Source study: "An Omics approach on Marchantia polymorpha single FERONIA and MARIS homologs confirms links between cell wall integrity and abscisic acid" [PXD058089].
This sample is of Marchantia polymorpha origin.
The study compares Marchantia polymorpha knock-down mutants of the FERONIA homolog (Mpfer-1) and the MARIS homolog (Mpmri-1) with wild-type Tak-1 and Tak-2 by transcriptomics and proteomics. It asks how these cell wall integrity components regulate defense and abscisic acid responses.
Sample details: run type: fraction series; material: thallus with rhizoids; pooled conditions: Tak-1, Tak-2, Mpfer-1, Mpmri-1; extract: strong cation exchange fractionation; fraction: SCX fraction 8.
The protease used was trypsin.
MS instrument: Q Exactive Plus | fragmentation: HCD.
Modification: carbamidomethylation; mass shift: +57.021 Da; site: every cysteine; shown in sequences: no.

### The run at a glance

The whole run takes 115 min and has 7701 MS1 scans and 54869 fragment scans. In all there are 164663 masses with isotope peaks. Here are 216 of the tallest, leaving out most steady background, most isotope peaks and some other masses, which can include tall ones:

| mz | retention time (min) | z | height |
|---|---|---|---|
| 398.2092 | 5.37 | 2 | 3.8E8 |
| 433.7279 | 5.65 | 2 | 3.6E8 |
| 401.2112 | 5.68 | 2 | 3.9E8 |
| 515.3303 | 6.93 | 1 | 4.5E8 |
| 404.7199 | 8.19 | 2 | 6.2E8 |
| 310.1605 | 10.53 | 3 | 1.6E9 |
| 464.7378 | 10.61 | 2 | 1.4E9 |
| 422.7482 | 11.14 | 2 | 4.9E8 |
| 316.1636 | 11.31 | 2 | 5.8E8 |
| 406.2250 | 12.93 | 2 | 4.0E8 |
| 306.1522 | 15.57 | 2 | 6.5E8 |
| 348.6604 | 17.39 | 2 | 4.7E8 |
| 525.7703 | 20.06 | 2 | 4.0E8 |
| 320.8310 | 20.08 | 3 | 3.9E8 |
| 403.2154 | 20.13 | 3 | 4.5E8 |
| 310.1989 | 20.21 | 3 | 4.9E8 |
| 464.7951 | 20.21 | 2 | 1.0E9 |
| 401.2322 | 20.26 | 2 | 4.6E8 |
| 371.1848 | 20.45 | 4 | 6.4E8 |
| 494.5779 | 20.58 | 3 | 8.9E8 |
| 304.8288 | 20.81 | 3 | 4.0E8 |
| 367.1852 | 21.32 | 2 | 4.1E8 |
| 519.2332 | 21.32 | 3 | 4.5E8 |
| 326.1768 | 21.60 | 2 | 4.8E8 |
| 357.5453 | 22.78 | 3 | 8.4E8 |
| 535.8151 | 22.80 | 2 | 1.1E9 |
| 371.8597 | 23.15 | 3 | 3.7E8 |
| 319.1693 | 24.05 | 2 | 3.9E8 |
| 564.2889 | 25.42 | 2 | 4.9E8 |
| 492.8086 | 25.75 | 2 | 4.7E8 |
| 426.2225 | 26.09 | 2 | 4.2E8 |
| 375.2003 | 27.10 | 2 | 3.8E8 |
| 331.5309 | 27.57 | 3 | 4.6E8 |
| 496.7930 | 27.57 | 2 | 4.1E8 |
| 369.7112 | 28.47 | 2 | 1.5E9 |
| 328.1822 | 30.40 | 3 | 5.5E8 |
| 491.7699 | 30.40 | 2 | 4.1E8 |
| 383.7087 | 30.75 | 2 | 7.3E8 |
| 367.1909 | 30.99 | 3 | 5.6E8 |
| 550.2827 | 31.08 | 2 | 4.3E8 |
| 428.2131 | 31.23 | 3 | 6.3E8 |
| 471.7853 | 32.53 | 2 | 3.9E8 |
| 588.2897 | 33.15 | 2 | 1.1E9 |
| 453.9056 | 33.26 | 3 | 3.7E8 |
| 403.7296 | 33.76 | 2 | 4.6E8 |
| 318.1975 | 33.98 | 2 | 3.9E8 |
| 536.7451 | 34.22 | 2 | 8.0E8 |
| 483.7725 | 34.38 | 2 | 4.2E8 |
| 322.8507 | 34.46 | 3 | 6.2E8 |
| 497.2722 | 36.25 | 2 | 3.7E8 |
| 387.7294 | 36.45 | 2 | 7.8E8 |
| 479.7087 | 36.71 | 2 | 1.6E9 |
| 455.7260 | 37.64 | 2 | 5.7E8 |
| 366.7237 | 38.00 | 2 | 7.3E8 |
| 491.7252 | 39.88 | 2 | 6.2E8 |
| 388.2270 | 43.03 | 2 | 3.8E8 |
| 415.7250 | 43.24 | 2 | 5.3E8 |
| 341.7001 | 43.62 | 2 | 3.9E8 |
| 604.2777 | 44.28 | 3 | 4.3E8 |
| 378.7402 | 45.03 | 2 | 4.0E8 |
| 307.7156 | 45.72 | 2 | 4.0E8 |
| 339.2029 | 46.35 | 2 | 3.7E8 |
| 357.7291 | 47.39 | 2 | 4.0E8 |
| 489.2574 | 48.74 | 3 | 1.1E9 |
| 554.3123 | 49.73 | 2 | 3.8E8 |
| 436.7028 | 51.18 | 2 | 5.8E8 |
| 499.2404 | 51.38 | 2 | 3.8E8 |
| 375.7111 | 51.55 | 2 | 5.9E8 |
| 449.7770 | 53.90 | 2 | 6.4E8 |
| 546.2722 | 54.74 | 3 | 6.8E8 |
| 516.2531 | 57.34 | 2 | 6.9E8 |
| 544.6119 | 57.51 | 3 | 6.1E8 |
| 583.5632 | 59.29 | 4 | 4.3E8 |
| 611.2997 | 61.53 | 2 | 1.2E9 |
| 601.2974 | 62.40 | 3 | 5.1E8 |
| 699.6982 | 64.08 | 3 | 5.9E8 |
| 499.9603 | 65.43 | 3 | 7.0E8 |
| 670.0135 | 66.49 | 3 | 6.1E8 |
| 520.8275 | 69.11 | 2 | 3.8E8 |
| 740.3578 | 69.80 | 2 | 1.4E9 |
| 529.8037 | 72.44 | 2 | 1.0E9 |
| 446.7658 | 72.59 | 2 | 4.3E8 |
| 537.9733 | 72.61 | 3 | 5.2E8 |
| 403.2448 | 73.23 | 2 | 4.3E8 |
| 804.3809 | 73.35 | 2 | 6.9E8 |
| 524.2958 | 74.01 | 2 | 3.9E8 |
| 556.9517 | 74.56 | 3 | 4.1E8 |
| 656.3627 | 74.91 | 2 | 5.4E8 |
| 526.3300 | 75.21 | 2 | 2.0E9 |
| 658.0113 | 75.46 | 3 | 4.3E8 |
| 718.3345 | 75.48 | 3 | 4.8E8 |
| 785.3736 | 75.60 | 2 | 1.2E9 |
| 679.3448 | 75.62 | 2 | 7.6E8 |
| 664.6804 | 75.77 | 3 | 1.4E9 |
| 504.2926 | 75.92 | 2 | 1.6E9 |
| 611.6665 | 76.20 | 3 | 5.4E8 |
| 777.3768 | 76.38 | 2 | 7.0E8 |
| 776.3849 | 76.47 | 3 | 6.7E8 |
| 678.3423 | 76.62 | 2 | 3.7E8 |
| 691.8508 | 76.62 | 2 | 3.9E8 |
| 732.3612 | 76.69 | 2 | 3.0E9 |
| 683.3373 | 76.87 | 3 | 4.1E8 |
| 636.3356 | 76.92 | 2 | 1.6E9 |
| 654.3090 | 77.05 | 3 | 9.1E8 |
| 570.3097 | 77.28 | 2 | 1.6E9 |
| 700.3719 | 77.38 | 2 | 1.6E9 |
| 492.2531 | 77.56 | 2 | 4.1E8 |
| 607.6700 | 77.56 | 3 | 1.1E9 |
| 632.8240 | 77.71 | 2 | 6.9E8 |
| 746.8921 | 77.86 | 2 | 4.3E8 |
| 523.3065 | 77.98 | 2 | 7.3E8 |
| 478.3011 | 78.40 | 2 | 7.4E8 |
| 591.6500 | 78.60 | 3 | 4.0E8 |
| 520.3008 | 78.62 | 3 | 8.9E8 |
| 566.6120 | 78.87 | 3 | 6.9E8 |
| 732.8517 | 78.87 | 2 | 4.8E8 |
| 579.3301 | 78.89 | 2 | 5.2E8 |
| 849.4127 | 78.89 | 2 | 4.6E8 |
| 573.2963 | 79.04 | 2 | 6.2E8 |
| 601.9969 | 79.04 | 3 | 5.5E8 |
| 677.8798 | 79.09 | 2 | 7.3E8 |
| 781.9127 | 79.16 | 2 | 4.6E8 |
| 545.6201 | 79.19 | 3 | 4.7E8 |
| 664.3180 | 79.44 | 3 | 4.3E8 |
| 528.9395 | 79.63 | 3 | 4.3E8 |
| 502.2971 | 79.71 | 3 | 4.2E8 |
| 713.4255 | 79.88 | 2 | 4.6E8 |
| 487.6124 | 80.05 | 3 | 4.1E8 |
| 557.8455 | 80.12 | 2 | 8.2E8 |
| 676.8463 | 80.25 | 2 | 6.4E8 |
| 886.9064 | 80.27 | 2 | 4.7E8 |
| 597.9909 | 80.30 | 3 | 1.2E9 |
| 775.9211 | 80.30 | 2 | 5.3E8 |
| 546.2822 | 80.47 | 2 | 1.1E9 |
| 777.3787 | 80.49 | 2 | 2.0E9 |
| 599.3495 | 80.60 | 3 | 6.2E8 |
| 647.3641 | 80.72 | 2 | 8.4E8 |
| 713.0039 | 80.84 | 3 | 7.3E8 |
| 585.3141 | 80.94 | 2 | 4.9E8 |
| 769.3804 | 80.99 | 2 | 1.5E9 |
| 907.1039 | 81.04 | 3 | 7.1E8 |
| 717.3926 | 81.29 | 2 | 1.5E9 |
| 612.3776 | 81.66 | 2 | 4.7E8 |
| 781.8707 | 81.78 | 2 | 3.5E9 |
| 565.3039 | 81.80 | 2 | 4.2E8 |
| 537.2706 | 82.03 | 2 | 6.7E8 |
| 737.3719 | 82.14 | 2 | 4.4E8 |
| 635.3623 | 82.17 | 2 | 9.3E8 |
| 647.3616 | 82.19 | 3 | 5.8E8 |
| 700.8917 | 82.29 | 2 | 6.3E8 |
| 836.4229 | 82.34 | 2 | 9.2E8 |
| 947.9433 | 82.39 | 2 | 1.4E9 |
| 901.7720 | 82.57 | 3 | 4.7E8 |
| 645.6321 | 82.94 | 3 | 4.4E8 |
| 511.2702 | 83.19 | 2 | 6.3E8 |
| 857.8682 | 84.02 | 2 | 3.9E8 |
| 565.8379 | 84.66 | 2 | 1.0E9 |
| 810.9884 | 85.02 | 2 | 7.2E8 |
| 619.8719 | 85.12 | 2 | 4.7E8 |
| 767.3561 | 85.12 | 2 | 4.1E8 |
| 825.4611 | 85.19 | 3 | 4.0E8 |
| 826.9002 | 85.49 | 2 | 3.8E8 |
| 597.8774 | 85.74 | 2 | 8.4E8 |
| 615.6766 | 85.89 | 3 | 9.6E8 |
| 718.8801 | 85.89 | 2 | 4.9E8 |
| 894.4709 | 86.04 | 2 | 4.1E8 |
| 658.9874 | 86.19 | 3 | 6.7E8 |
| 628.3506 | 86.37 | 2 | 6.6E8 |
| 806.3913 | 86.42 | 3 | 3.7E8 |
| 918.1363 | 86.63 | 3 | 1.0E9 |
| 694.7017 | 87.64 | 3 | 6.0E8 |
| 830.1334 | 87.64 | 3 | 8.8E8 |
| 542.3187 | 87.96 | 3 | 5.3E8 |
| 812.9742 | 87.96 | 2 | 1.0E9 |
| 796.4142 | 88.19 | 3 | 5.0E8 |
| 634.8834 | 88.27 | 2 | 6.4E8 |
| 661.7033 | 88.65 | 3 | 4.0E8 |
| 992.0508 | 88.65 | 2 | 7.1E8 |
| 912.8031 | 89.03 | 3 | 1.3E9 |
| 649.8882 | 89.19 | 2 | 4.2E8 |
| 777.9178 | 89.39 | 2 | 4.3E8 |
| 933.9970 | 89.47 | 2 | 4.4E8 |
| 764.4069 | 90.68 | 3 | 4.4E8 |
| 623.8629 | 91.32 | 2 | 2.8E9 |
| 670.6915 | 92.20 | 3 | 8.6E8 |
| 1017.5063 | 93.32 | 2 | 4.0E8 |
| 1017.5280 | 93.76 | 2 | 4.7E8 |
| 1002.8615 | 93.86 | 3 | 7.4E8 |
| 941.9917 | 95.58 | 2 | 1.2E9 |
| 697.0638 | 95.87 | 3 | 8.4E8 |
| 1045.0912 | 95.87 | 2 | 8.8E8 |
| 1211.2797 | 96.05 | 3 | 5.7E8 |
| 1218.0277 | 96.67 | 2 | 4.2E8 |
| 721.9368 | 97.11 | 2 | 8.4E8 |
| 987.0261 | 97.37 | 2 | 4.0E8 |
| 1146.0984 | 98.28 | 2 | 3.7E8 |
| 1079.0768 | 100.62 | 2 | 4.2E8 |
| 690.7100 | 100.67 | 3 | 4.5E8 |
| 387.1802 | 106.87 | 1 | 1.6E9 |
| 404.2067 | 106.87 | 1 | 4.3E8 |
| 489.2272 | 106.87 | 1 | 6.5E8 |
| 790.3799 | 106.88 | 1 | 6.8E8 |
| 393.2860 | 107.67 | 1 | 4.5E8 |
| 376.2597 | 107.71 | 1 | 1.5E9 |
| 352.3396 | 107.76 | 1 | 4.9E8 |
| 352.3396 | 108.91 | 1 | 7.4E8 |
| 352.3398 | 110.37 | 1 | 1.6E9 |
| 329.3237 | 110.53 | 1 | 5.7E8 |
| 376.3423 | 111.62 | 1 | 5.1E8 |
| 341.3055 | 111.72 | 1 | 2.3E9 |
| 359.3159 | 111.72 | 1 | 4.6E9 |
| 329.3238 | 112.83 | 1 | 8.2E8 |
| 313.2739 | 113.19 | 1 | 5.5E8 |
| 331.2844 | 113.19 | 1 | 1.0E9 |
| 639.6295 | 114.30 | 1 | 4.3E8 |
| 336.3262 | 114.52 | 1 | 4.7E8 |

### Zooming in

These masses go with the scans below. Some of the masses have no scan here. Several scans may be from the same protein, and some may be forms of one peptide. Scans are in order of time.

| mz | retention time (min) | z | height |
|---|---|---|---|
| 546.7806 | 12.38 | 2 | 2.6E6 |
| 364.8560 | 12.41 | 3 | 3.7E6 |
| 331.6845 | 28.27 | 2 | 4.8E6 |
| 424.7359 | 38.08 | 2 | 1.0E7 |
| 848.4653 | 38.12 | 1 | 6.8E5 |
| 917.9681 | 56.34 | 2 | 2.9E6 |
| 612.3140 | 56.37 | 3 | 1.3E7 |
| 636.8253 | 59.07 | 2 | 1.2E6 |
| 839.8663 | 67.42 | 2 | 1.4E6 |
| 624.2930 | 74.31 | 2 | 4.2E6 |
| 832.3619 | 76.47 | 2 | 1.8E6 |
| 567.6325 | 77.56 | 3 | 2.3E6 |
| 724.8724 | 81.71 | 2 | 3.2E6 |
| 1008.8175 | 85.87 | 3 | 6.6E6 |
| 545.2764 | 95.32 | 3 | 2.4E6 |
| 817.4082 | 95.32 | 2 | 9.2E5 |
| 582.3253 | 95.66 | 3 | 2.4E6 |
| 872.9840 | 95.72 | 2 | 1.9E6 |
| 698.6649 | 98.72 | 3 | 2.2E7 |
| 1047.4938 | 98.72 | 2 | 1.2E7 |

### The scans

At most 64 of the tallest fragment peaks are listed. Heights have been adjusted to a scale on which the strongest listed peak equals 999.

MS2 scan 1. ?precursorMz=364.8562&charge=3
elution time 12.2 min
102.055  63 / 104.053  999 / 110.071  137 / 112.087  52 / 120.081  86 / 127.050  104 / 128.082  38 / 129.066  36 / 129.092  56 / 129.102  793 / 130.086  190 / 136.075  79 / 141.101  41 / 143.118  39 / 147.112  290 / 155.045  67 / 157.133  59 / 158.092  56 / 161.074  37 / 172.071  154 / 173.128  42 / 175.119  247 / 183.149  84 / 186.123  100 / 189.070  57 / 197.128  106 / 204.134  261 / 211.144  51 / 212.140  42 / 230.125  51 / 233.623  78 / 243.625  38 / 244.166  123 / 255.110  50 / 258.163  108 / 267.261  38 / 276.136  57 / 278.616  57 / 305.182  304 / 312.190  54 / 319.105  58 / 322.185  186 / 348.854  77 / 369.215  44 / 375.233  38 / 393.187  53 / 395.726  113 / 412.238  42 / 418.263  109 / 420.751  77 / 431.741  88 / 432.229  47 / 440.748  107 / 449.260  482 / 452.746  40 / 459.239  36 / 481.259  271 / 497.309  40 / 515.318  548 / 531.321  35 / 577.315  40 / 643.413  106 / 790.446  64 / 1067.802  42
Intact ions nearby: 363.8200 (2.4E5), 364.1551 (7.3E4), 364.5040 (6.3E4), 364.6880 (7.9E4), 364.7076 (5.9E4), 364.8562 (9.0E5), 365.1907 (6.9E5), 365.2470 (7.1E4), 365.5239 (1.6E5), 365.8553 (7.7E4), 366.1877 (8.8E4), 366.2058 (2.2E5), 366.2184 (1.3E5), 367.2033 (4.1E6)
Best match: MGNM[+15.9949]KPLTGK (99%)
Source protein: Peroxidase (AXG93_2956s1340, A0A176WCB9)
Fragment assignments: 104.05 [M immonium] | 129.10 [y1-H2O] | 515.32 [y5] | 449.26 [y9-CH4SO²⁺] | 305.18 [y3] | 147.11 [y1] | 481.26 [y9²⁺] | 204.13 [y2] | 130.09 [y1-NH3] | 172.07 [int GN] | 395.73 [y7²⁺] | 418.26 [y4] | 258.16 [y5²⁺] | 643.41 [y6] | 186.12 [y2-H2O] | 183.15 [int PL-CO] | 420.75 [y8-CH4SO²⁺] | 790.45 [y7] | 319.11 [int GNM[+15.9949]] | 276.14 [int M[+15.9949]K] | 189.07 [b2] | 312.19 [int PLT] | 211.14 [int PL] | 369.22 [int PLTG] | 452.75 [y8²⁺] | 497.31 [y5-H2O] | 161.07 [a2]

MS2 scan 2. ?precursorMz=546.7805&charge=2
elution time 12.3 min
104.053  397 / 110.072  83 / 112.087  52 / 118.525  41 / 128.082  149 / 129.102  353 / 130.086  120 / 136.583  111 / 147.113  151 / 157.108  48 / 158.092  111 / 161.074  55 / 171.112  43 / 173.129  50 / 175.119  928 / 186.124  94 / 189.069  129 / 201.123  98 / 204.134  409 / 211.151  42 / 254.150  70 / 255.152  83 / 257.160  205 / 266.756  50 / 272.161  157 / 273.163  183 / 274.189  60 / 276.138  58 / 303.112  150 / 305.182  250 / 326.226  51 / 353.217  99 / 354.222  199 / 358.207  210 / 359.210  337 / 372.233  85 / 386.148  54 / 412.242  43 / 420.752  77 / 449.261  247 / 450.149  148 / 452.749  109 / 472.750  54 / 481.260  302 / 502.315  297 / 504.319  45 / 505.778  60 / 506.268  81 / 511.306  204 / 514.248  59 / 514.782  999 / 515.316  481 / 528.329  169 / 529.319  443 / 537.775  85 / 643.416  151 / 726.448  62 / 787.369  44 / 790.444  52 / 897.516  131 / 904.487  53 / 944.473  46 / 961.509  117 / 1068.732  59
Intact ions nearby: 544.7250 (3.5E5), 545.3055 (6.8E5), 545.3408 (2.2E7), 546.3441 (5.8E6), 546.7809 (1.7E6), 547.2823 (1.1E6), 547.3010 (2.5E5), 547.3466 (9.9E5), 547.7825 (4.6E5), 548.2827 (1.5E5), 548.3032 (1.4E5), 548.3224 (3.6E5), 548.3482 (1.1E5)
The same neutral mass as scan 1, in a different charge state and at about the same time. Shared peaks include that scan's y1, y2, y3, y5, y6, y7, y8²⁺ and y9²⁺.
Best match: MGNM[+15.9949]KPLTGK (99%)
Source protein: Peroxidase (AXG93_2956s1340, A0A176WCB9)
Fragment assignments: 514.78 [precursor-CH4SO²⁺] | 515.32 [y5] | 204.13 [y2] | 104.05 [M immonium] | 129.10 [y1-H2O] | 481.26 [y9²⁺] | 305.18 [y3] | 449.26 [y9-CH4SO²⁺] | 272.16 [int LTG] | 147.11 [y1] | 643.42 [y6] | 303.11 [b3] | 450.15 [b4] | 897.52 [y9-CH4SO] | 189.07 [b2] | 130.09 [y1-NH3] | 961.51 [y9] | 452.75 [y8²⁺] | 186.12 [y2-H2O] | 537.78 [precursor-H2O²⁺] | 420.75 [y8-CH4SO²⁺] | 254.15 [int LTG-H2O] | 726.45 [y7-CH4SO] | 161.07 [a2] | 386.15 [b4-CH4SO] | 472.75 [y9-NH3²⁺] | 904.49 [y8] | 790.44 [y7] | 944.47 [y9-NH3]

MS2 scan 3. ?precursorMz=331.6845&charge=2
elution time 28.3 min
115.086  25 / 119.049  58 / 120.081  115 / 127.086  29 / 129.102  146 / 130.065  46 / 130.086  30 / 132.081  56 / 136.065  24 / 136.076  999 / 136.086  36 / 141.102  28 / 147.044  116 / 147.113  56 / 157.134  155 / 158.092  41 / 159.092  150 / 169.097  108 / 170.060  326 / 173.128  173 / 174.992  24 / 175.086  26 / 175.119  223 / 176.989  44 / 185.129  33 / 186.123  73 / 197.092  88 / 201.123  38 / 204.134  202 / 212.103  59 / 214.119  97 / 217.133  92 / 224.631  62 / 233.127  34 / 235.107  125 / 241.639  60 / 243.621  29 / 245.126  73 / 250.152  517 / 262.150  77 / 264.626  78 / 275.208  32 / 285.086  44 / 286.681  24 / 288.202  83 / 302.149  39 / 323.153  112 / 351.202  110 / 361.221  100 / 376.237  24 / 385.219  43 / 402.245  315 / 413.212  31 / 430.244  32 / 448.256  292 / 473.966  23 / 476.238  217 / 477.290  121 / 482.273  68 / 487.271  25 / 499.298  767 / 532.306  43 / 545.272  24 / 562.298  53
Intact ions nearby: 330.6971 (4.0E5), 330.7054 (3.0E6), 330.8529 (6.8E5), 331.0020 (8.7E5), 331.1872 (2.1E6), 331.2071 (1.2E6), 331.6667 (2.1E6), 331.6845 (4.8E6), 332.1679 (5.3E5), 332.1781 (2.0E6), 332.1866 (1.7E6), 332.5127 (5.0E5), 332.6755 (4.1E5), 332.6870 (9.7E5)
Best match: unassigned

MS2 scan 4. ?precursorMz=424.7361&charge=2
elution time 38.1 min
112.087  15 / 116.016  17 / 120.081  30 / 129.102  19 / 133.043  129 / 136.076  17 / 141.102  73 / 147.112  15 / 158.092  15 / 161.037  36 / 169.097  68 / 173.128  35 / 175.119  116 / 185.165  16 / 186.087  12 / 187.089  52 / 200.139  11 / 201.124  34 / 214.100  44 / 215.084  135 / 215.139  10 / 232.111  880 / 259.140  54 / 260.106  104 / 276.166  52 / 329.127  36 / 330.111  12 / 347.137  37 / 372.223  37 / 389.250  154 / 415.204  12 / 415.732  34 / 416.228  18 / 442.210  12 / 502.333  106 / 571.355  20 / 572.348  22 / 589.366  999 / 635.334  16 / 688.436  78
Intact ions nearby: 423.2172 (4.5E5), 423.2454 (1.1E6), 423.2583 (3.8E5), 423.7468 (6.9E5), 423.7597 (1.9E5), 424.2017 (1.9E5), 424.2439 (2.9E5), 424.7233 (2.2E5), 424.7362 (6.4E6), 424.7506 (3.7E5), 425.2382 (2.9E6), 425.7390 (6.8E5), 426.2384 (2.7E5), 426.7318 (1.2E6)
Best match: CVSIITR (99%)
Source protein: Peroxidase (AXG93_2956s1340, A0A176WCB9)
Fragment assignments: 589.37 [y5] | 232.11 [a2] | 389.25 [y3] | 133.04 [a1] | 175.12 [y1] | 502.33 [y4] | 260.11 [b2] | 688.44 [y6] | 259.14 [y2-NH3] | 276.17 [y2] | 347.14 [b3] | 372.22 [y3-NH3] | 329.13 [b3-H2O] | 173.13 [int SI-CO] | 415.73 [precursor-H2O²⁺] | 201.12 [int SI] | 571.36 [y5-H2O] | 112.09 [R-NH3 immonium] | 158.09 [y1-NH3] | 442.21 [b4-H2O] | 215.14 [int IT]

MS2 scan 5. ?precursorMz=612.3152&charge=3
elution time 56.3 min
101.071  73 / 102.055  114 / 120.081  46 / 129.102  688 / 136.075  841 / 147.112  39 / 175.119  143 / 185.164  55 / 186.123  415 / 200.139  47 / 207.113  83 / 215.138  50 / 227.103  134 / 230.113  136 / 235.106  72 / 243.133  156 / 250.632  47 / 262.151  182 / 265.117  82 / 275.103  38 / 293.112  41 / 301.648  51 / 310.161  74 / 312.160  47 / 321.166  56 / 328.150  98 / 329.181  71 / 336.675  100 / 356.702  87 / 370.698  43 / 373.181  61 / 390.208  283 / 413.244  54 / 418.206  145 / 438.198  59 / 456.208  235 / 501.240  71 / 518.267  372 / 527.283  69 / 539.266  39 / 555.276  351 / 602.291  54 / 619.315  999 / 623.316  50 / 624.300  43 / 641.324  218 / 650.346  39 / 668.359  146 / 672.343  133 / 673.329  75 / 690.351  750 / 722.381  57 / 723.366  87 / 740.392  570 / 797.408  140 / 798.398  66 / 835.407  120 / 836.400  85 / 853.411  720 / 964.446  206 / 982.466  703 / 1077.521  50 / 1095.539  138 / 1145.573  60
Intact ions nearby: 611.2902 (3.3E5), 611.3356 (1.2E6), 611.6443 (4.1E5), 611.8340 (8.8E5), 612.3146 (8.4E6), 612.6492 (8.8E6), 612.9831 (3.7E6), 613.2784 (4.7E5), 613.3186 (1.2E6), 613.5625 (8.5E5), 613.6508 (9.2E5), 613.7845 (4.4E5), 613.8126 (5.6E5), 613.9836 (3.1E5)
Best match: GKPETQVIEYATQQSR (99%)
Source protein: Acyl-coenzyme A oxidase (AXG93_2090s1070, A0A176W9Z7)
Fragment assignments: 619.32 [y5] | 136.08 [Y immonium] | 690.35 [y6] | 853.41 [y7] | 982.47 [y8] | 740.39 [b7] | 186.12 [b2] | 518.27 [y4] | 555.28 [int PETQV] | 390.21 [y3] | 456.21 [int PETQ] | 641.32 [b6] | 964.45 [y8-H2O] | 262.15 [y2] | 243.13 [int IE] | 668.36 [int PETQVI] | 418.21 [y7-H2O²⁺] | 175.12 [y1] | 1095.54 [y9] | 230.11 [int TQ] | 227.10 [int PE] | 672.34 [y6-H2O] | 835.41 [y7-H2O] | 102.06 [E immonium] | 336.68 [y6-H2O²⁺] | 328.15 [int PET] | 723.37 [b13²⁺] | 207.11 [int YA-CO] | 265.12 [int EY-CO] | 673.33 [y6-NH3] | 310.16 [y5²⁺] | 101.07 [Q immonium] | 235.11 [int YA] | 329.18 [int TQV] | 501.24 [y4-NH3] | 373.18 [y3-NH3] | 1145.57 [b10] | 722.38 [b7-H2O] | 321.17 [b6²⁺] | 602.29 [y5-NH3] | 301.65 [y5-NH3²⁺] | 623.32 [b6-H2O] | 215.14 [int IE-CO] | 1077.52 [y9-H2O] | 250.63 [y4-H2O²⁺] | 312.16 [b6-H2O²⁺] | 624.30 [b6-NH3] | 370.70 [b7²⁺] | 293.11 [int EY] | 539.27 [y9-H2O²⁺] | 275.10 [int EY-H2O]

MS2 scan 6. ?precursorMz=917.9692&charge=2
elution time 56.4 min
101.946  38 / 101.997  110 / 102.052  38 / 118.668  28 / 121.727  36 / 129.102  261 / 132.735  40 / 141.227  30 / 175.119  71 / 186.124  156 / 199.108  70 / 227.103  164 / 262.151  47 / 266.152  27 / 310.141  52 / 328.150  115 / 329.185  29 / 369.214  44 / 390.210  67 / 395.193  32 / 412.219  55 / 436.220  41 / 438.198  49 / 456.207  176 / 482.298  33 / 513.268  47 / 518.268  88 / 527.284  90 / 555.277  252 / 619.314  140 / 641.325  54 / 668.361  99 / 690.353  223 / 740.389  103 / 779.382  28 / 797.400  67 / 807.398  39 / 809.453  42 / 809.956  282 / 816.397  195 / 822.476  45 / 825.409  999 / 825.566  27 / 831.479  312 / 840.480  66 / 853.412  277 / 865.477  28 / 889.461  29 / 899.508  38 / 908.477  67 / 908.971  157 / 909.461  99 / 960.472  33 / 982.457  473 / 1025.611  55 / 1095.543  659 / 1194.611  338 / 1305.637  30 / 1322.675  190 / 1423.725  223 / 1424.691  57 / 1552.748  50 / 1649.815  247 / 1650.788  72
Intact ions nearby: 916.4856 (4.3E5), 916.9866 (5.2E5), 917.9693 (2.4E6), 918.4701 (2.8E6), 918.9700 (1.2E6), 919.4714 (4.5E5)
The same neutral mass as scan 5, at another charge and at about the same time. The peaks in common include scan 5's y2, y3, y4, y5, y6, y7, y8 and y9.
Best match: GKPETQVIEYATQQSR (99%)
Source protein: Acyl-coenzyme A oxidase (AXG93_2090s1070, A0A176W9Z7)
Fragment assignments: 825.41 [y14²⁺] | 1095.54 [y9] | 982.46 [y8] | 1194.61 [y10] | 853.41 [y7] | 555.28 [int PETQV] | 1649.82 [y14] | 690.35 [y6] | 1423.73 [y12] | 816.40 [y14-H2O²⁺] | 1322.68 [y11] | 456.21 [int PETQ] | 227.10 [int PE] | 908.97 [precursor-H2O²⁺] | 186.12 [b2] | 619.31 [y5] | 328.15 [int PET] | 740.39 [b7] | 909.46 [precursor-NH3²⁺] | 668.36 [int PETQVI] | 518.27 [y4] | 175.12 [y1] | 199.11 [int PE-CO] | 390.21 [y3] | 412.22 [b4] | 641.33 [b6] | 310.14 [int PET-H2O] | 1552.75 [y13] | 262.15 [y2] | 513.27 [b5] | 395.19 [b4-NH3] | 1305.64 [y11-NH3] | 329.19 [int TQV] | 889.46 [y15²⁺] | 266.15 [b3-NH3]

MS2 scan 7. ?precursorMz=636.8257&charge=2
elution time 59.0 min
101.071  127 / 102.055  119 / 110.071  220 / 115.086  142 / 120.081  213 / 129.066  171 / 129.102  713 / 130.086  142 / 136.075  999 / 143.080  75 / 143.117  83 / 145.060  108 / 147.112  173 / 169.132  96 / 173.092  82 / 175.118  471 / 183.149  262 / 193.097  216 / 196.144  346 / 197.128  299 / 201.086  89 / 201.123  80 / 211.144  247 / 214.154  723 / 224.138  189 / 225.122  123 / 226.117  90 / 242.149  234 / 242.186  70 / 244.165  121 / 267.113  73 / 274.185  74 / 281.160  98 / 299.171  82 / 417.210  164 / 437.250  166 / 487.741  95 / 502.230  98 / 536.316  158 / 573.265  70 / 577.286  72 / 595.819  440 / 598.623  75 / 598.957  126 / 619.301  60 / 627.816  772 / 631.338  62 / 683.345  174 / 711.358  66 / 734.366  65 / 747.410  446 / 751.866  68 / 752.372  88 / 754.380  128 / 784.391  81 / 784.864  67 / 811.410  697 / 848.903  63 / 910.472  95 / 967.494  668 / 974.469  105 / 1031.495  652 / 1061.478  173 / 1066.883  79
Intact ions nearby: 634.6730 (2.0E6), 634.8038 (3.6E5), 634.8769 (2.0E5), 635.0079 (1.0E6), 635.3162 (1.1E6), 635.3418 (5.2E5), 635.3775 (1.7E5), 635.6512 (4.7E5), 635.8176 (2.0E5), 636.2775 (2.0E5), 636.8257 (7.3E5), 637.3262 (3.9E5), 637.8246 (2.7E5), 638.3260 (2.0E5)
Best match: QIGYGAM[+15.9949]VYVR (99%)
Source protein: Acyl-coenzyme A oxidase (AXG93_2090s1070, A0A176W9Z7)
Fragment assignments: 136.08 [Y immonium] | 627.82 [precursor-H2O²⁺] | 214.15 [a2] | 811.41 [y7] | 967.49 [y9-CH4SO] | 1031.50 [y9] | 175.12 [y1] | 747.41 [y7-CH4SO] | 242.15 [b2] | 224.14 [b2-H2O] | 683.35 [y5] | 129.07 [int GA] | 437.25 [y3] | 536.32 [y4] | 754.38 [y6] | 101.07 [a1] | 225.12 [b2-NH3] | 974.47 [y8] | 502.23 [b5-NH3] | 281.16 [b3-H2O] | 487.74 [y8²⁺] | 910.47 [y8-CH4SO] | 299.17 [b3] | 274.19 [y2] | 573.27 [b6-NH3]

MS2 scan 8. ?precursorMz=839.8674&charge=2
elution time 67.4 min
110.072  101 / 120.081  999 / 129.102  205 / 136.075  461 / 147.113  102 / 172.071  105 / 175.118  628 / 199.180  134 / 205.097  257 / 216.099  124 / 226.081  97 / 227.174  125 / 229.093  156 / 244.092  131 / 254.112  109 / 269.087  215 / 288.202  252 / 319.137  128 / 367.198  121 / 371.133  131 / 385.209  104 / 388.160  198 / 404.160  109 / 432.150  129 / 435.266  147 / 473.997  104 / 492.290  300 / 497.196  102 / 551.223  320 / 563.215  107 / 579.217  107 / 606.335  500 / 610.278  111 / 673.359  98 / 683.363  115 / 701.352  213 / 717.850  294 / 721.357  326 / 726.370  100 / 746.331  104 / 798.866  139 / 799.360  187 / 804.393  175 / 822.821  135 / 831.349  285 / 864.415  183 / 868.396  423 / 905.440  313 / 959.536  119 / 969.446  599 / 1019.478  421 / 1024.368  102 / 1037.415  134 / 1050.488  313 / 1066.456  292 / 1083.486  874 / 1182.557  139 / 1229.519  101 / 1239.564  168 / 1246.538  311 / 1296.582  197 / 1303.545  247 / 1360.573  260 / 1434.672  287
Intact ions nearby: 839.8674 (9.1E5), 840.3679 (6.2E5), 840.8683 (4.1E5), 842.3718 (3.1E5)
Best match: FGNGGYNTM[+15.9949]DNGFLR (99%)
Source protein: Acyl-coenzyme A oxidase (AXG93_2090s1070, A0A176W9Z7)
Fragment assignments: 120.08 [F immonium] | 1083.49 [y9] | 175.12 [y1] | 969.45 [y8] | 606.34 [y5] | 136.08 [Y immonium] | 868.40 [y7] | 721.36 [y6] | 905.44 [y8-CH4SO] | 1246.54 [y10] | 492.29 [y4] | 1066.46 [y9-NH3] | 831.35 [precursor-NH3²⁺] | 1360.57 [y12] | 205.10 [b2] | 288.20 [y2] | 804.39 [y7-CH4SO] | 1239.56 [y11-CH4SO] | 229.09 [int GNG] | 435.27 [y3] | 319.14 [b3] | 216.10 [int NT] | 579.22 [b6-NH3] | 172.07 [int GN] | 1229.52 [y10-NH3]

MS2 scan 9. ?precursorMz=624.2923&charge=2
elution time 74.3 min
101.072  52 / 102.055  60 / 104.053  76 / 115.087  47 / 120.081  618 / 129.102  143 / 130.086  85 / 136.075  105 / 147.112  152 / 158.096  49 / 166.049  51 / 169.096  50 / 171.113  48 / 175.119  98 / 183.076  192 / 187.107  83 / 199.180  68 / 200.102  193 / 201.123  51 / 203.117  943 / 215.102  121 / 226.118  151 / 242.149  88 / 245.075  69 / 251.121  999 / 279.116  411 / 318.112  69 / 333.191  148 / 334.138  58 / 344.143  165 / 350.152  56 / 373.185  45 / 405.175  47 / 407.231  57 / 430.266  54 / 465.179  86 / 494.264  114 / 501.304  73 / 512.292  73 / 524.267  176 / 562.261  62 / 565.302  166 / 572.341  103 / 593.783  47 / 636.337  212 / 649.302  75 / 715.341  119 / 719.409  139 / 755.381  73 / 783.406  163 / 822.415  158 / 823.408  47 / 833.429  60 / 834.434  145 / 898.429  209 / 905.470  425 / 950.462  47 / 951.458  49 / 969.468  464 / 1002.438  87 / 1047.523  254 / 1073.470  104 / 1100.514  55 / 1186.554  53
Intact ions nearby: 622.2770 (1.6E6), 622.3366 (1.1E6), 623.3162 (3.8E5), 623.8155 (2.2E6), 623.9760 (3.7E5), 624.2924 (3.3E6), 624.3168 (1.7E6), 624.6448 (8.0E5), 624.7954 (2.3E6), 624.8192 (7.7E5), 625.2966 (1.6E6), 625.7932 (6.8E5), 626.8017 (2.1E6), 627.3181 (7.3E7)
Best match: FMADFAASM[+15.9949]IK (99%)
Source protein: Peroxidase (AXG93_2956s1340, A0A176WCB9)
Fragment assignments: 251.12 [a2] | 120.08 [F immonium] | 969.47 [y9] | 905.47 [y9-CH4SO] | 279.12 [b2] | 636.34 [y6] | 898.43 [y8] | 565.30 [y5] | 783.41 [y7] | 147.11 [y1] | 834.43 [y8-CH4SO] | 129.10 [y1-H2O] | 719.41 [y7-CH4SO] | 494.26 [y4] | 572.34 [y6-CH4SO] | 465.18 [b4] | 130.09 [y1-NH3] | 104.05 [M immonium] | 501.30 [y5-CH4SO] | 318.11 [int MAD] | 334.14 [int ADF] | 407.23 [y3] | 350.15 [b3] | 1100.51 [y10] | 430.27 [y4-CH4SO] | 951.46 [y9-H2O] | 405.18 [int ADFA]

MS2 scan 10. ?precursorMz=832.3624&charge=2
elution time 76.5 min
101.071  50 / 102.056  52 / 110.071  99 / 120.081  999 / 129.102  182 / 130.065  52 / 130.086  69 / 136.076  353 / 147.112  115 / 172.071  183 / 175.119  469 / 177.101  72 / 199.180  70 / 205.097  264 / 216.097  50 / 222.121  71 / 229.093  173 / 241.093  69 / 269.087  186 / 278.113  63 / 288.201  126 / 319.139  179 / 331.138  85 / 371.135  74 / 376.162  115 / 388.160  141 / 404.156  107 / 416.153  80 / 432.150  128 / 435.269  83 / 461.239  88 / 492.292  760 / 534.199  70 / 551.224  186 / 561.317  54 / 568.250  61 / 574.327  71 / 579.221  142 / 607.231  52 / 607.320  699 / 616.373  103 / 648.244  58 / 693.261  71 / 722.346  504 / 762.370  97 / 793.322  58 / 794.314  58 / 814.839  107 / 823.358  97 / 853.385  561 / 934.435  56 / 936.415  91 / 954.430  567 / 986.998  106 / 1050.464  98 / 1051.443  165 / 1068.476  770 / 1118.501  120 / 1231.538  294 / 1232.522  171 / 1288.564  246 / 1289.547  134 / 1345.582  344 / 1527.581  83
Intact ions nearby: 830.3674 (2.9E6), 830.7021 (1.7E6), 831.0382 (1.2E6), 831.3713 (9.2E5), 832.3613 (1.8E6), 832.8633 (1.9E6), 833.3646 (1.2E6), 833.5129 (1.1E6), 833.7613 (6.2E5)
Against scan 8, this peptide measures about 15.01 Da lighter. Shared peaks include that scan's b2, b3, y1, y2, y3 and y4. Shifted by that mass: scan 8's y7 to 853.39, y8 to 954.43, y9 to 1068.48, y10 to 1231.54, y12 to 1345.58.
Best match: FGNGGYNTMDN[+0.9840]GFLR (99%)
Source protein: Acyl-coenzyme A oxidase (AXG93_2090s1070, A0A176W9Z7)
Fragment assignments: 120.08 [F immonium] | 1068.48 [y9] | 492.29 [y4] | 607.32 [y5] | 954.43 [y8] | 853.39 [y7] | 722.35 [y6] | 175.12 [y1] | 136.08 [Y immonium] | 1345.58 [y12] | 1231.54 [y10] | 205.10 [b2] | 1288.56 [y11] | 172.07 [int GN] | 319.14 [b3] | 229.09 [int GNG] | 1051.44 [y9-NH3] | 579.22 [b6-NH3] | 288.20 [y2] | 376.16 [b4] | 1050.46 [y9-H2O] | 823.36 [precursor-H2O²⁺] | 936.42 [y8-H2O] | 435.27 [y3] | 416.15 [b5-NH3] | 177.10 [a2] | 693.26 [b7-NH3] | 278.11 [int YN] | 793.32 [b8-H2O] | 794.31 [b8-NH3] | 216.10 [int NT]

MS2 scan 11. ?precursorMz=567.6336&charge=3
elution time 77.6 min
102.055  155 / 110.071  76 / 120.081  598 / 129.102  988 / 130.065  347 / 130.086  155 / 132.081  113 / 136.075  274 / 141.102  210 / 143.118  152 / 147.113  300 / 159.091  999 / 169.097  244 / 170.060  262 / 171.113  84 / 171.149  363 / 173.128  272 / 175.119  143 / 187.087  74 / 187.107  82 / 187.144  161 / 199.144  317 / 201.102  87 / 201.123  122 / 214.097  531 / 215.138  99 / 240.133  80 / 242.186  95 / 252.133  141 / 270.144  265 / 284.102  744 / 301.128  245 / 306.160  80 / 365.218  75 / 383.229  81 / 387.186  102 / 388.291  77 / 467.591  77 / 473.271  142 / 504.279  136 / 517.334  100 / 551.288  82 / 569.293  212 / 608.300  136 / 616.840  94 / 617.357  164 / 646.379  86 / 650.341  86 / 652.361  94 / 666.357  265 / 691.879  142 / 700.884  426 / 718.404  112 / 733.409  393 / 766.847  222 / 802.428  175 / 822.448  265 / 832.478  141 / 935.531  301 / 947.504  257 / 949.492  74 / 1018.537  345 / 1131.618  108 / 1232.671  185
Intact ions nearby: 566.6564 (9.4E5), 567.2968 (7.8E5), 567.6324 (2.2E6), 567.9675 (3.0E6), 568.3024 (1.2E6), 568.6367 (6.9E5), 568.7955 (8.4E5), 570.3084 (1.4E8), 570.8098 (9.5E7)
Best match: WNPATLADVSEEKLK (99%)
Source protein: 3-hydroxyisobutyryl-CoA hydrolase (AXG93_1615s1330, A0A176VUK5)
Fragment assignments: 159.09 [W immonium] | 129.10 [y1-H2O] | 284.10 [b2-NH3] | 700.88 [y13²⁺] | 733.41 [y6] | 1018.54 [y9] | 147.11 [y1] | 270.14 [int PAT] | 947.50 [y8] | 301.13 [b2] | 569.29 [int PATLAD] | 1232.67 [y11] | 102.06 [E immonium] | 130.09 [y1-NH3] | 691.88 [y13-H2O²⁺] | 252.13 [int PAT-H2O] | 832.48 [y7] | 1131.62 [y10] | 387.19 [int EEK] | 517.33 [y4] | 242.19 [y2-H2O] | 652.36 [y12²⁺] | 616.84 [y11²⁺] | 646.38 [y5] | 383.23 [int PATL] | 388.29 [y3] | 467.59 [y13³⁺]

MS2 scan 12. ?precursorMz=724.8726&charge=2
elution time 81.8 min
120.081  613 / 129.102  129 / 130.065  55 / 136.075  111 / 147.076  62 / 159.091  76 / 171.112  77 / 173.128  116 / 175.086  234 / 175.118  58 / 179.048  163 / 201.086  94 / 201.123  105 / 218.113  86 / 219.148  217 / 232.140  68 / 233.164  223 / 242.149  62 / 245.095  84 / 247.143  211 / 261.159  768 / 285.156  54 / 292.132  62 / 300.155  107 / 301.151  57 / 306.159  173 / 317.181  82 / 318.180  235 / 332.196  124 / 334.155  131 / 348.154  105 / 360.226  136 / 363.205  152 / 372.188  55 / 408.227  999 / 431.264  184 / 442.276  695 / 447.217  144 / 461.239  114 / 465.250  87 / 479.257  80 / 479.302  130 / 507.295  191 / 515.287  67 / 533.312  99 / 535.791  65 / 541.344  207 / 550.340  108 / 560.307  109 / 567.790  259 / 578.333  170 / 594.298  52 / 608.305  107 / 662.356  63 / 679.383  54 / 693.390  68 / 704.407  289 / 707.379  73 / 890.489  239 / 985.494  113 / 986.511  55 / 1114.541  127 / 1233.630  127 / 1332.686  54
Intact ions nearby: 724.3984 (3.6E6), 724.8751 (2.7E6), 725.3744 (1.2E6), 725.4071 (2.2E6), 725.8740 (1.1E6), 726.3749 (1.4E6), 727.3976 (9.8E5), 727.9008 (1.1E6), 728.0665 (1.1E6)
Best match: LSGGPM[+15.9949]WYVPLGR (98%)
Source protein: Peroxidase (AXG93_2956s1340, A0A176WCB9)
Fragment assignments: 442.28 [y4] | 704.41 [y6] | 567.79 [y9²⁺] | 890.49 [y7] | 541.34 [y5] | 173.13 [a2] | 136.08 [Y immonium] | 201.12 [b2] | 159.09 [W immonium] | 232.14 [y2] | 535.79 [y9-CH4SO²⁺] | 175.12 [y1]

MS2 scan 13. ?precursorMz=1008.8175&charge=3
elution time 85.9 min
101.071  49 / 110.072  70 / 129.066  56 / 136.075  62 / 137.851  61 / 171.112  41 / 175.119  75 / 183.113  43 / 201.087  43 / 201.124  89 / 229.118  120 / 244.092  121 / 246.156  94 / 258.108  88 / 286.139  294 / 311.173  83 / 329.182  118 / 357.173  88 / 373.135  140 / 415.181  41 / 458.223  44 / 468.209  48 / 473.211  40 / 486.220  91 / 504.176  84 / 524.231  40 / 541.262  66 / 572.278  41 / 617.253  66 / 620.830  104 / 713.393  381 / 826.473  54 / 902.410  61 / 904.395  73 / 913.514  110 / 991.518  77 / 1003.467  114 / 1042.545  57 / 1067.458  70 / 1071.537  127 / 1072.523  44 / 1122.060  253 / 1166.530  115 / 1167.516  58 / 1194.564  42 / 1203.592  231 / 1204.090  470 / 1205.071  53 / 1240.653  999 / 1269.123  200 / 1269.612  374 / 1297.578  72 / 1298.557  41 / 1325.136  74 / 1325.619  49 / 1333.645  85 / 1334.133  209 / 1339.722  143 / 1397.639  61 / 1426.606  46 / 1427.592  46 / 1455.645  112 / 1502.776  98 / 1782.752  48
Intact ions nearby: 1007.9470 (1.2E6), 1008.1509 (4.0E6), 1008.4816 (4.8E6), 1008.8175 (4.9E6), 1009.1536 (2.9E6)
Best match: LDGAEMYTCGLATHYVPTESLPQLEAR at M+2 (99%)
Source protein: 3-hydroxyisobutyryl-CoA hydrolase (AXG93_1615s1330, A0A176VUK5)
Fragment assignments: 1240.65 [y11] | 1204.09 [y21²⁺ M+1] | 713.39 [y6] | 286.14 [b3] | 1122.06 [y20²⁺] | 1203.59 [y21²⁺] | 1269.12 [y22²⁺] | 1339.72 [y12] | 373.14 [int DGAE] | 1071.54 [y19²⁺] | 244.09 [int DGA] | 229.12 [b2] | 329.18 [a4] | 913.51 [y8] | 620.83 [y11²⁺] | 1502.78 [y13] | 246.16 [y2] | 486.22 [b5] | 201.12 [a2] | 357.17 [b4] | 258.11 [int GAE] | 1333.65 [y23²⁺] | 991.52 [y18²⁺] | 175.12 [y1] | 110.07 [H immonium] | 617.25 [b6] | 136.08 [Y immonium] | 1042.55 [y9] | 129.07 [int GA] | 826.47 [y7] | 101.07 [Q immonium] | 468.21 [b5-H2O] | 458.22 [a5] | 201.09 [int AE] | 171.11 [int GL] | 415.18 [int PTES] | 473.21 [int ATHY]

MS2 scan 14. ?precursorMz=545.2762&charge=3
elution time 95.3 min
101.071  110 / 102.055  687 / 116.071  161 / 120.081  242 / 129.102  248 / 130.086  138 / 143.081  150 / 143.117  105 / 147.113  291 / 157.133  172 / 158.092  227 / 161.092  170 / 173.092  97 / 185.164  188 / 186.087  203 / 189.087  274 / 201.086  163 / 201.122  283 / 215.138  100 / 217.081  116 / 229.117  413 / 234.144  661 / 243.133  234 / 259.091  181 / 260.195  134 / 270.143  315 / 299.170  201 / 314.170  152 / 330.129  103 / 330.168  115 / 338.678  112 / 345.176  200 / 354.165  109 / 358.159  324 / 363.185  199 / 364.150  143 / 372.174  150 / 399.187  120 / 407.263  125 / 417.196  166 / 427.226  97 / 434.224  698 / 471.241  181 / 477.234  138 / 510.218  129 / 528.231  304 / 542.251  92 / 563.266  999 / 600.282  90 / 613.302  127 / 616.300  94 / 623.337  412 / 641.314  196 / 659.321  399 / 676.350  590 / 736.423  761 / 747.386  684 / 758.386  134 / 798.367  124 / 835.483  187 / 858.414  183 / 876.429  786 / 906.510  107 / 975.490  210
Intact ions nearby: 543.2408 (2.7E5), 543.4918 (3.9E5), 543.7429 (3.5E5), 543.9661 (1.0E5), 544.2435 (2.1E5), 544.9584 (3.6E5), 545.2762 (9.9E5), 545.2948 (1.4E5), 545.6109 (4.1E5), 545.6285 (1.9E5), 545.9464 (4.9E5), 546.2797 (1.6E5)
Best match: STVEEIVEALEAESK (99%)
Source protein: 3-hydroxyisobutyryl-CoA hydrolase (AXG93_1615s1330, A0A176VUK5)
Fragment assignments: 563.27 [y5] | 876.43 [y8] | 434.22 [y4] | 102.06 [E immonium] | 747.39 [y7] | 234.14 [y2] | 676.35 [y6] | 229.12 [int VE] | 659.32 [b6] | 358.16 [int VEE] | 270.14 [b3-H2O] | 528.23 [b5-H2O] | 147.11 [y1] | 201.12 [int TV] | 189.09 [b2] | 129.10 [y1-H2O] | 243.13 [int EI] | 975.49 [y9] | 345.18 [y3-H2O] | 363.19 [y3] | 641.31 [b6-H2O] | 858.41 [y8-H2O] | 471.24 [int VEEI] | 259.09 [int EE] | 161.09 [a2] | 417.20 [b4] | 201.09 [int EA] | 314.17 [int EAL] | 372.17 [int EEI] | 130.09 [y1-NH3] | 758.39 [b7] | 399.19 [b4-H2O] | 217.08 [int ES] | 330.17 [y6-NH3²⁺] | 338.68 [y6²⁺] | 354.17 [int EEI-H2O] | 330.13 [int EAE] | 215.14 [int EI-CO] | 173.09 [y3-H2O²⁺]
Apparently also in the isolation window: NALQDGQAVISEFLK, 3+, precursor 544.96. Ions: 186.09 [b2] | 260.20 [y2] | 299.17 [b3] | 407.26 [y3] | 427.23 [b4] | 623.34 [y5] | 736.42 [y6] | 798.37 [b8]

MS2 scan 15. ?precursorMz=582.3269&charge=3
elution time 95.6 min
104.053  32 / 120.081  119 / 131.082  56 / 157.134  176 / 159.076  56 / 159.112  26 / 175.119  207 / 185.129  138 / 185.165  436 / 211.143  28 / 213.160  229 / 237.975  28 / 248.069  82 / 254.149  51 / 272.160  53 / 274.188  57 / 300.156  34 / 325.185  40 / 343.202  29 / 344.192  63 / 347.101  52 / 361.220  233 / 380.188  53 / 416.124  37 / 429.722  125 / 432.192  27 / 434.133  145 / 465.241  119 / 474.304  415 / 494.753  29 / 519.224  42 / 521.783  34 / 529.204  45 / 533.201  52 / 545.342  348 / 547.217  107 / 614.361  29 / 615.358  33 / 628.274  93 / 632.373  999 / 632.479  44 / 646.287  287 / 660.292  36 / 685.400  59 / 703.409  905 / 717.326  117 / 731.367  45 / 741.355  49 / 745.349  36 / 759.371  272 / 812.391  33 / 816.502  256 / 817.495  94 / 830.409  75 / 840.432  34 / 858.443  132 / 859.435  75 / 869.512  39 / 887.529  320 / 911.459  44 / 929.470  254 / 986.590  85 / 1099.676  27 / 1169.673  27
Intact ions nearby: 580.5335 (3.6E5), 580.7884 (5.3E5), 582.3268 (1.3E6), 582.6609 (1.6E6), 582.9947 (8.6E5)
Best match: IVSCADIVALASAISVR (99%)
Source protein: Peroxidase (AXG93_2956s1340, A0A176WCB9)
Fragment assignments: 632.37 [y6] | 703.41 [y7] | 185.17 [a2] | 474.30 [y4] | 545.34 [y5] | 887.53 [y9] | 646.29 [b6] | 759.37 [b7] | 816.50 [y8] | 929.47 [b9] | 361.22 [y3] | 213.16 [b2] | 175.12 [y1] | 157.13 [int AL-CO] | 434.13 [int SCAD] | 185.13 [int AL] | 858.44 [b8] | 628.27 [b6-H2O] | 248.07 [int SC] | 344.19 [y3-NH3] | 685.40 [y7-H2O] | 274.19 [y2] | 131.08 [int AS-CO] | 159.08 [int AS] | 272.16 [int LAS] | 347.10 [int CAD] | 254.15 [int LAS-H2O] | 741.36 [b7-H2O] | 911.46 [b9-H2O] | 300.16 [int ADI] | 840.43 [b8-H2O] | 614.36 [y6-H2O] | 343.20 [y7-H2O²⁺] | 1099.68 [y11]

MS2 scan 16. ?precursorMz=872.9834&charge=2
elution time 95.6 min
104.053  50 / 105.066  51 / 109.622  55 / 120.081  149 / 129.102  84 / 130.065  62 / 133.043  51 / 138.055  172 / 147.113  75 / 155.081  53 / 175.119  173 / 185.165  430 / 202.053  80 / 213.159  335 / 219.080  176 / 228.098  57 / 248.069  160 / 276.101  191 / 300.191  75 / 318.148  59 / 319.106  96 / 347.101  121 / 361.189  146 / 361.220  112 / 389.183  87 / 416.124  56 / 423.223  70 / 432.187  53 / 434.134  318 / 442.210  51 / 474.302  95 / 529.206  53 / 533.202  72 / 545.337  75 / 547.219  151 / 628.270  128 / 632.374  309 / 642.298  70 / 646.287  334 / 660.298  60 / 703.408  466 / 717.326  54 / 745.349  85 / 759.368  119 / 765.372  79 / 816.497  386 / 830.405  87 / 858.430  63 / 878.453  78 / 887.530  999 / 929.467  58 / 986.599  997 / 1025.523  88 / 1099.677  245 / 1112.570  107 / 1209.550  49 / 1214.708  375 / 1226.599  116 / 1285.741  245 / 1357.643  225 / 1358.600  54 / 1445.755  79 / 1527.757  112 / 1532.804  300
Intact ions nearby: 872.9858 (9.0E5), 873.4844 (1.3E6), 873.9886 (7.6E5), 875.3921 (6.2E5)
Same neutral mass as scan 15, in a different charge state and at about the same time. Recurring here: scan 15's y3, y4, y5, y6, y7, y8, y9 and y11.
Best match: IVSCADIVALASAISVR (99%)
Source protein: Peroxidase (AXG93_2956s1340, A0A176WCB9)
Fragment assignments: 887.53 [y9] | 986.60 [y10] | 703.41 [y7] | 185.17 [a2] | 816.50 [y8] | 1214.71 [y12] | 213.16 [b2] | 646.29 [b6] | 434.13 [int SCAD] | 632.37 [y6] | 1532.80 [y15] | 1285.74 [y13] | 1099.68 [y11] | 175.12 [y1] | 248.07 [int SC] | 628.27 [b6-H2O] | 347.10 [int CAD] | 759.37 [b7] | 361.22 [y3] | 319.11 [int SCA] | 474.30 [y4] | 545.34 [y5] | 300.19 [b3] | 858.43 [b8] | 929.47 [b9] | 133.04 [C(cam) immonium] | 442.21 [b4-H2O]

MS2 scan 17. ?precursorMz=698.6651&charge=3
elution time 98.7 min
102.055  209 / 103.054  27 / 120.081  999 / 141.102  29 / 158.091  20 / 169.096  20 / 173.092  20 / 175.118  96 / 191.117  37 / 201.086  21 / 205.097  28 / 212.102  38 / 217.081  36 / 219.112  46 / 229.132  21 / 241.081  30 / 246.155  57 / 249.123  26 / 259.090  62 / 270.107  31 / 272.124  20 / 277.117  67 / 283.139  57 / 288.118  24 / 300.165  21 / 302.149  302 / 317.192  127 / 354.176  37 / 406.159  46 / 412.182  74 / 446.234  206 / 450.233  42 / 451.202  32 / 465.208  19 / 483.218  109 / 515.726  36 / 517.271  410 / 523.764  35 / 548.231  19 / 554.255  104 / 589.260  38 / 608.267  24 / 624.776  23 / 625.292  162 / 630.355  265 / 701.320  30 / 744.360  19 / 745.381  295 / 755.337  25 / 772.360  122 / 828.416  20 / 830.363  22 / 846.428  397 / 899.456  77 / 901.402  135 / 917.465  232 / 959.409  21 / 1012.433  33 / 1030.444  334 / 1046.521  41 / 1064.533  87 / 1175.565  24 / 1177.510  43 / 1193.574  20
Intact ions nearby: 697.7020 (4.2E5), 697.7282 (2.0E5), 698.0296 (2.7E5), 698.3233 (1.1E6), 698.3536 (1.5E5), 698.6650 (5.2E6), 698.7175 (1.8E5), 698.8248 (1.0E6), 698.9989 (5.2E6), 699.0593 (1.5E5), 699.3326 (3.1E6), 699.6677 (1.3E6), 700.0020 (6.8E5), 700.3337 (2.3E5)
Best match: APNAEAAFEEFATDLAEAAR (99%)
Source protein: Acyl-coenzyme A oxidase (AXG93_2090s1070, A0A176W9Z7)
Fragment assignments: 120.08 [F immonium] | 517.27 [y5] | 846.43 [y8] | 1030.44 [b10] | 745.38 [y7] | 630.36 [y6] | 917.47 [y9] | 102.06 [E immonium] | 446.23 [y4] | 625.29 [b7] | 901.40 [b9] | 317.19 [y3] | 772.36 [b8] | 483.22 [b5] | 554.26 [b6] | 175.12 [y1] | 1064.53 [y10] | 899.46 [y9-H2O] | 412.18 [int PNAE] | 277.12 [int FE] | 259.09 [int EE] | 246.16 [y2] | 283.14 [b3] | 406.16 [int FEE] | 219.11 [int AF] | 1177.51 [b11] | 450.23 [y9-H2O²⁺] | 1046.52 [y10-H2O] | 212.10 [int PN] | 191.12 [int AF-CO] | 354.18 [b4] | 217.08 [int TD] | 523.76 [y10-H2O²⁺] | 1012.43 [b10-H2O] | 270.11 [int ATD-H2O] | 241.08 [int EE-H2O] | 141.10 [a2] | 249.12 [int FE-CO] | 755.34 [b8-NH3] | 288.12 [int ATD] | 608.27 [b7-NH3] | 1175.57 [y11-H2O] | 229.13 [y2-NH3] | 300.17 [y3-NH3] | 201.09 [int AE] | 169.10 [b2] | 1193.57 [y11] | 272.12 [int AEA] | 828.42 [y8-H2O] | 173.09 [int AT] | 158.09 [y1-NH3] | 744.36 [a8] | 465.21 [b5-H2O]

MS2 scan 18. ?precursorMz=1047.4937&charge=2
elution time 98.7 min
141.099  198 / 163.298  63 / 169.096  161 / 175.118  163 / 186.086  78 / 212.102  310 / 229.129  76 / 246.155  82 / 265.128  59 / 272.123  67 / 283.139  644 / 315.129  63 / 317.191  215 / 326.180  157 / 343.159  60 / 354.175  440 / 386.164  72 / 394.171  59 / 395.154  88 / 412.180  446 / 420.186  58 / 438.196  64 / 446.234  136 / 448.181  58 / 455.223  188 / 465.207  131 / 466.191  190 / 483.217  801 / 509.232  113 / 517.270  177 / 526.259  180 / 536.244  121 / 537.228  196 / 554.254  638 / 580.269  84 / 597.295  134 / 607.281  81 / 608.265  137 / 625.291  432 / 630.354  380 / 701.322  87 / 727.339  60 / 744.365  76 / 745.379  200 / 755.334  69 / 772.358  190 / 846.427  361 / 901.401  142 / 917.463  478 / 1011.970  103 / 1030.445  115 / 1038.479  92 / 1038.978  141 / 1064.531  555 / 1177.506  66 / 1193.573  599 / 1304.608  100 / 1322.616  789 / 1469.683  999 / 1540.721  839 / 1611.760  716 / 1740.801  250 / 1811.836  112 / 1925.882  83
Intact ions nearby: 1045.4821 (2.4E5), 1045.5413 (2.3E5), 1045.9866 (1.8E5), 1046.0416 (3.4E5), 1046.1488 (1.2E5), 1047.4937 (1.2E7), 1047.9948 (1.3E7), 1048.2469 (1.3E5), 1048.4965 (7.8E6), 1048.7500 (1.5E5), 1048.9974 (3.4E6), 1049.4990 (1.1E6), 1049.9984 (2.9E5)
Same neutral mass as scan 17, in a different charge state and at about the same time. The peaks in common include scan 17's y4, y5, y6, y7, y8, y9, y10 and y11.
Best match: APNAEAAFEEFATDLAEAAR (99%)
Source protein: Acyl-coenzyme A oxidase (AXG93_2090s1070, A0A176W9Z7)
Fragment assignments: 1469.68 [y13] | 1540.72 [y14] | 483.22 [b5] | 1322.62 [y12] | 1611.76 [y15] | 283.14 [b3] | 554.25 [b6] | 1193.57 [y11] | 1064.53 [y10] | 917.46 [y9] | 412.18 [int PNAE] | 354.18 [b4] | 625.29 [b7] | 630.35 [y6] | 846.43 [y8] | 212.10 [int PN] | 1740.80 [y16] | 317.19 [y3] | 745.38 [y7] | 141.10 [a2] | 537.23 [b6-NH3] | 772.36 [b8] | 466.19 [b5-NH3] | 455.22 [a5] | 526.26 [a6] | 517.27 [y5] | 175.12 [y1] | 169.10 [b2] | 326.18 [a4] | 901.40 [b9] | 1038.98 [precursor-NH3²⁺] | 608.27 [b7-NH3] | 446.23 [y4] | 597.30 [y11²⁺] | 465.21 [b5-H2O] | 536.24 [b6-H2O] | 1030.45 [b10] | 1811.84 [y17] | 1011.97 [y19²⁺] | 1304.61 [y12-H2O] | 1038.48 [precursor-H2O²⁺] | 1925.88 [y18] | 246.16 [y2] | 607.28 [b7-H2O] | 186.09 [int NA] | 744.37 [a8] | 229.13 [y2-NH3] | 386.16 [int NAEA] | 755.33 [b8-NH3] | 272.12 [int AEA] | 1177.51 [b11] | 315.13 [int NAE] | 343.16 [int AEAA] | 265.13 [b3-H2O]

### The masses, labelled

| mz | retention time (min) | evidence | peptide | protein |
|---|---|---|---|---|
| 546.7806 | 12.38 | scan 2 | MGNM[+15.9949]KPLTGK | Peroxidase (A0A176WCB9) |
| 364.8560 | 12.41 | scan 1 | MGNM[+15.9949]KPLTGK | Peroxidase (A0A176WCB9) |
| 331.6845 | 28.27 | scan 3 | unassigned | - |
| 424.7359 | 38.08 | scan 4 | CVSIITR | Peroxidase (A0A176WCB9) |
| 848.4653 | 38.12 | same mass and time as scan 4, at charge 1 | CVSIITR | Peroxidase (A0A176WCB9) |
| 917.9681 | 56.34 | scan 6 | GKPETQVIEYATQQSR | Acyl-coenzyme A oxidase (A0A176W9Z7) |
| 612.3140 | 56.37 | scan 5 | GKPETQVIEYATQQSR | Acyl-coenzyme A oxidase (A0A176W9Z7) |
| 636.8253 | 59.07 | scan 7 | QIGYGAM[+15.9949]VYVR | Acyl-coenzyme A oxidase (A0A176W9Z7) |
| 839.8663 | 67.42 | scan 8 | FGNGGYNTM[+15.9949]DNGFLR | Acyl-coenzyme A oxidase (A0A176W9Z7) |
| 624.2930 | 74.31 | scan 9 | FMADFAASM[+15.9949]IK | Peroxidase (A0A176WCB9) |
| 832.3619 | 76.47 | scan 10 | FGNGGYNTMDN[+0.9840]GFLR | Acyl-coenzyme A oxidase (A0A176W9Z7) |
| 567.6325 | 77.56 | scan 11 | WNPATLADVSEEKLK | 3-hydroxyisobutyryl-CoA hydrolase (A0A176VUK5) |
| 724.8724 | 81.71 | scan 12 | LSGGPM[+15.9949]WYVPLGR | Peroxidase (A0A176WCB9) |
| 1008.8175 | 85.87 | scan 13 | LDGAEMYTCGLATHYVPTESLPQLEAR at M+2 | 3-hydroxyisobutyryl-CoA hydrolase (A0A176VUK5) |
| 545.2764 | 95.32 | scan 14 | STVEEIVEALEAESK | 3-hydroxyisobutyryl-CoA hydrolase (A0A176VUK5) |
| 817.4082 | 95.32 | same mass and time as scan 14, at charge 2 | STVEEIVEALEAESK | 3-hydroxyisobutyryl-CoA hydrolase (A0A176VUK5) |
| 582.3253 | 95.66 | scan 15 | IVSCADIVALASAISVR | Peroxidase (A0A176WCB9) |
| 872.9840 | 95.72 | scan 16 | IVSCADIVALASAISVR | Peroxidase (A0A176WCB9) |
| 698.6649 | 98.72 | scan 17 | APNAEAAFEEFATDLAEAAR | Acyl-coenzyme A oxidase (A0A176W9Z7) |
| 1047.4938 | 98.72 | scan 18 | APNAEAAFEEFATDLAEAAR | Acyl-coenzyme A oxidase (A0A176W9Z7) |

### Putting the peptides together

- Scans 1, 2, 4, 9, 12, 15 and 16: 5 peptides of Peroxidase (AXG93_2956s1340, A0A176WCB9). These scans cover residues 125-154, 207-213 and 300-320 of its 349 residues.
- Scans 5, 6, 7, 8, 10, 17 and 18: 4 peptides of Acyl-coenzyme A oxidase (AXG93_2090s1070, A0A176W9Z7). These scans cover residues 247-261, 293-303, 336-351 and 523-542 of its 682 residues.
- Scans 11, 13 and 14: 3 peptides of 3-hydroxyisobutyryl-CoA hydrolase (AXG93_1615s1330, A0A176VUK5). These scans cover residues 181-207, 253-267 and 344-358 of its 396 residues.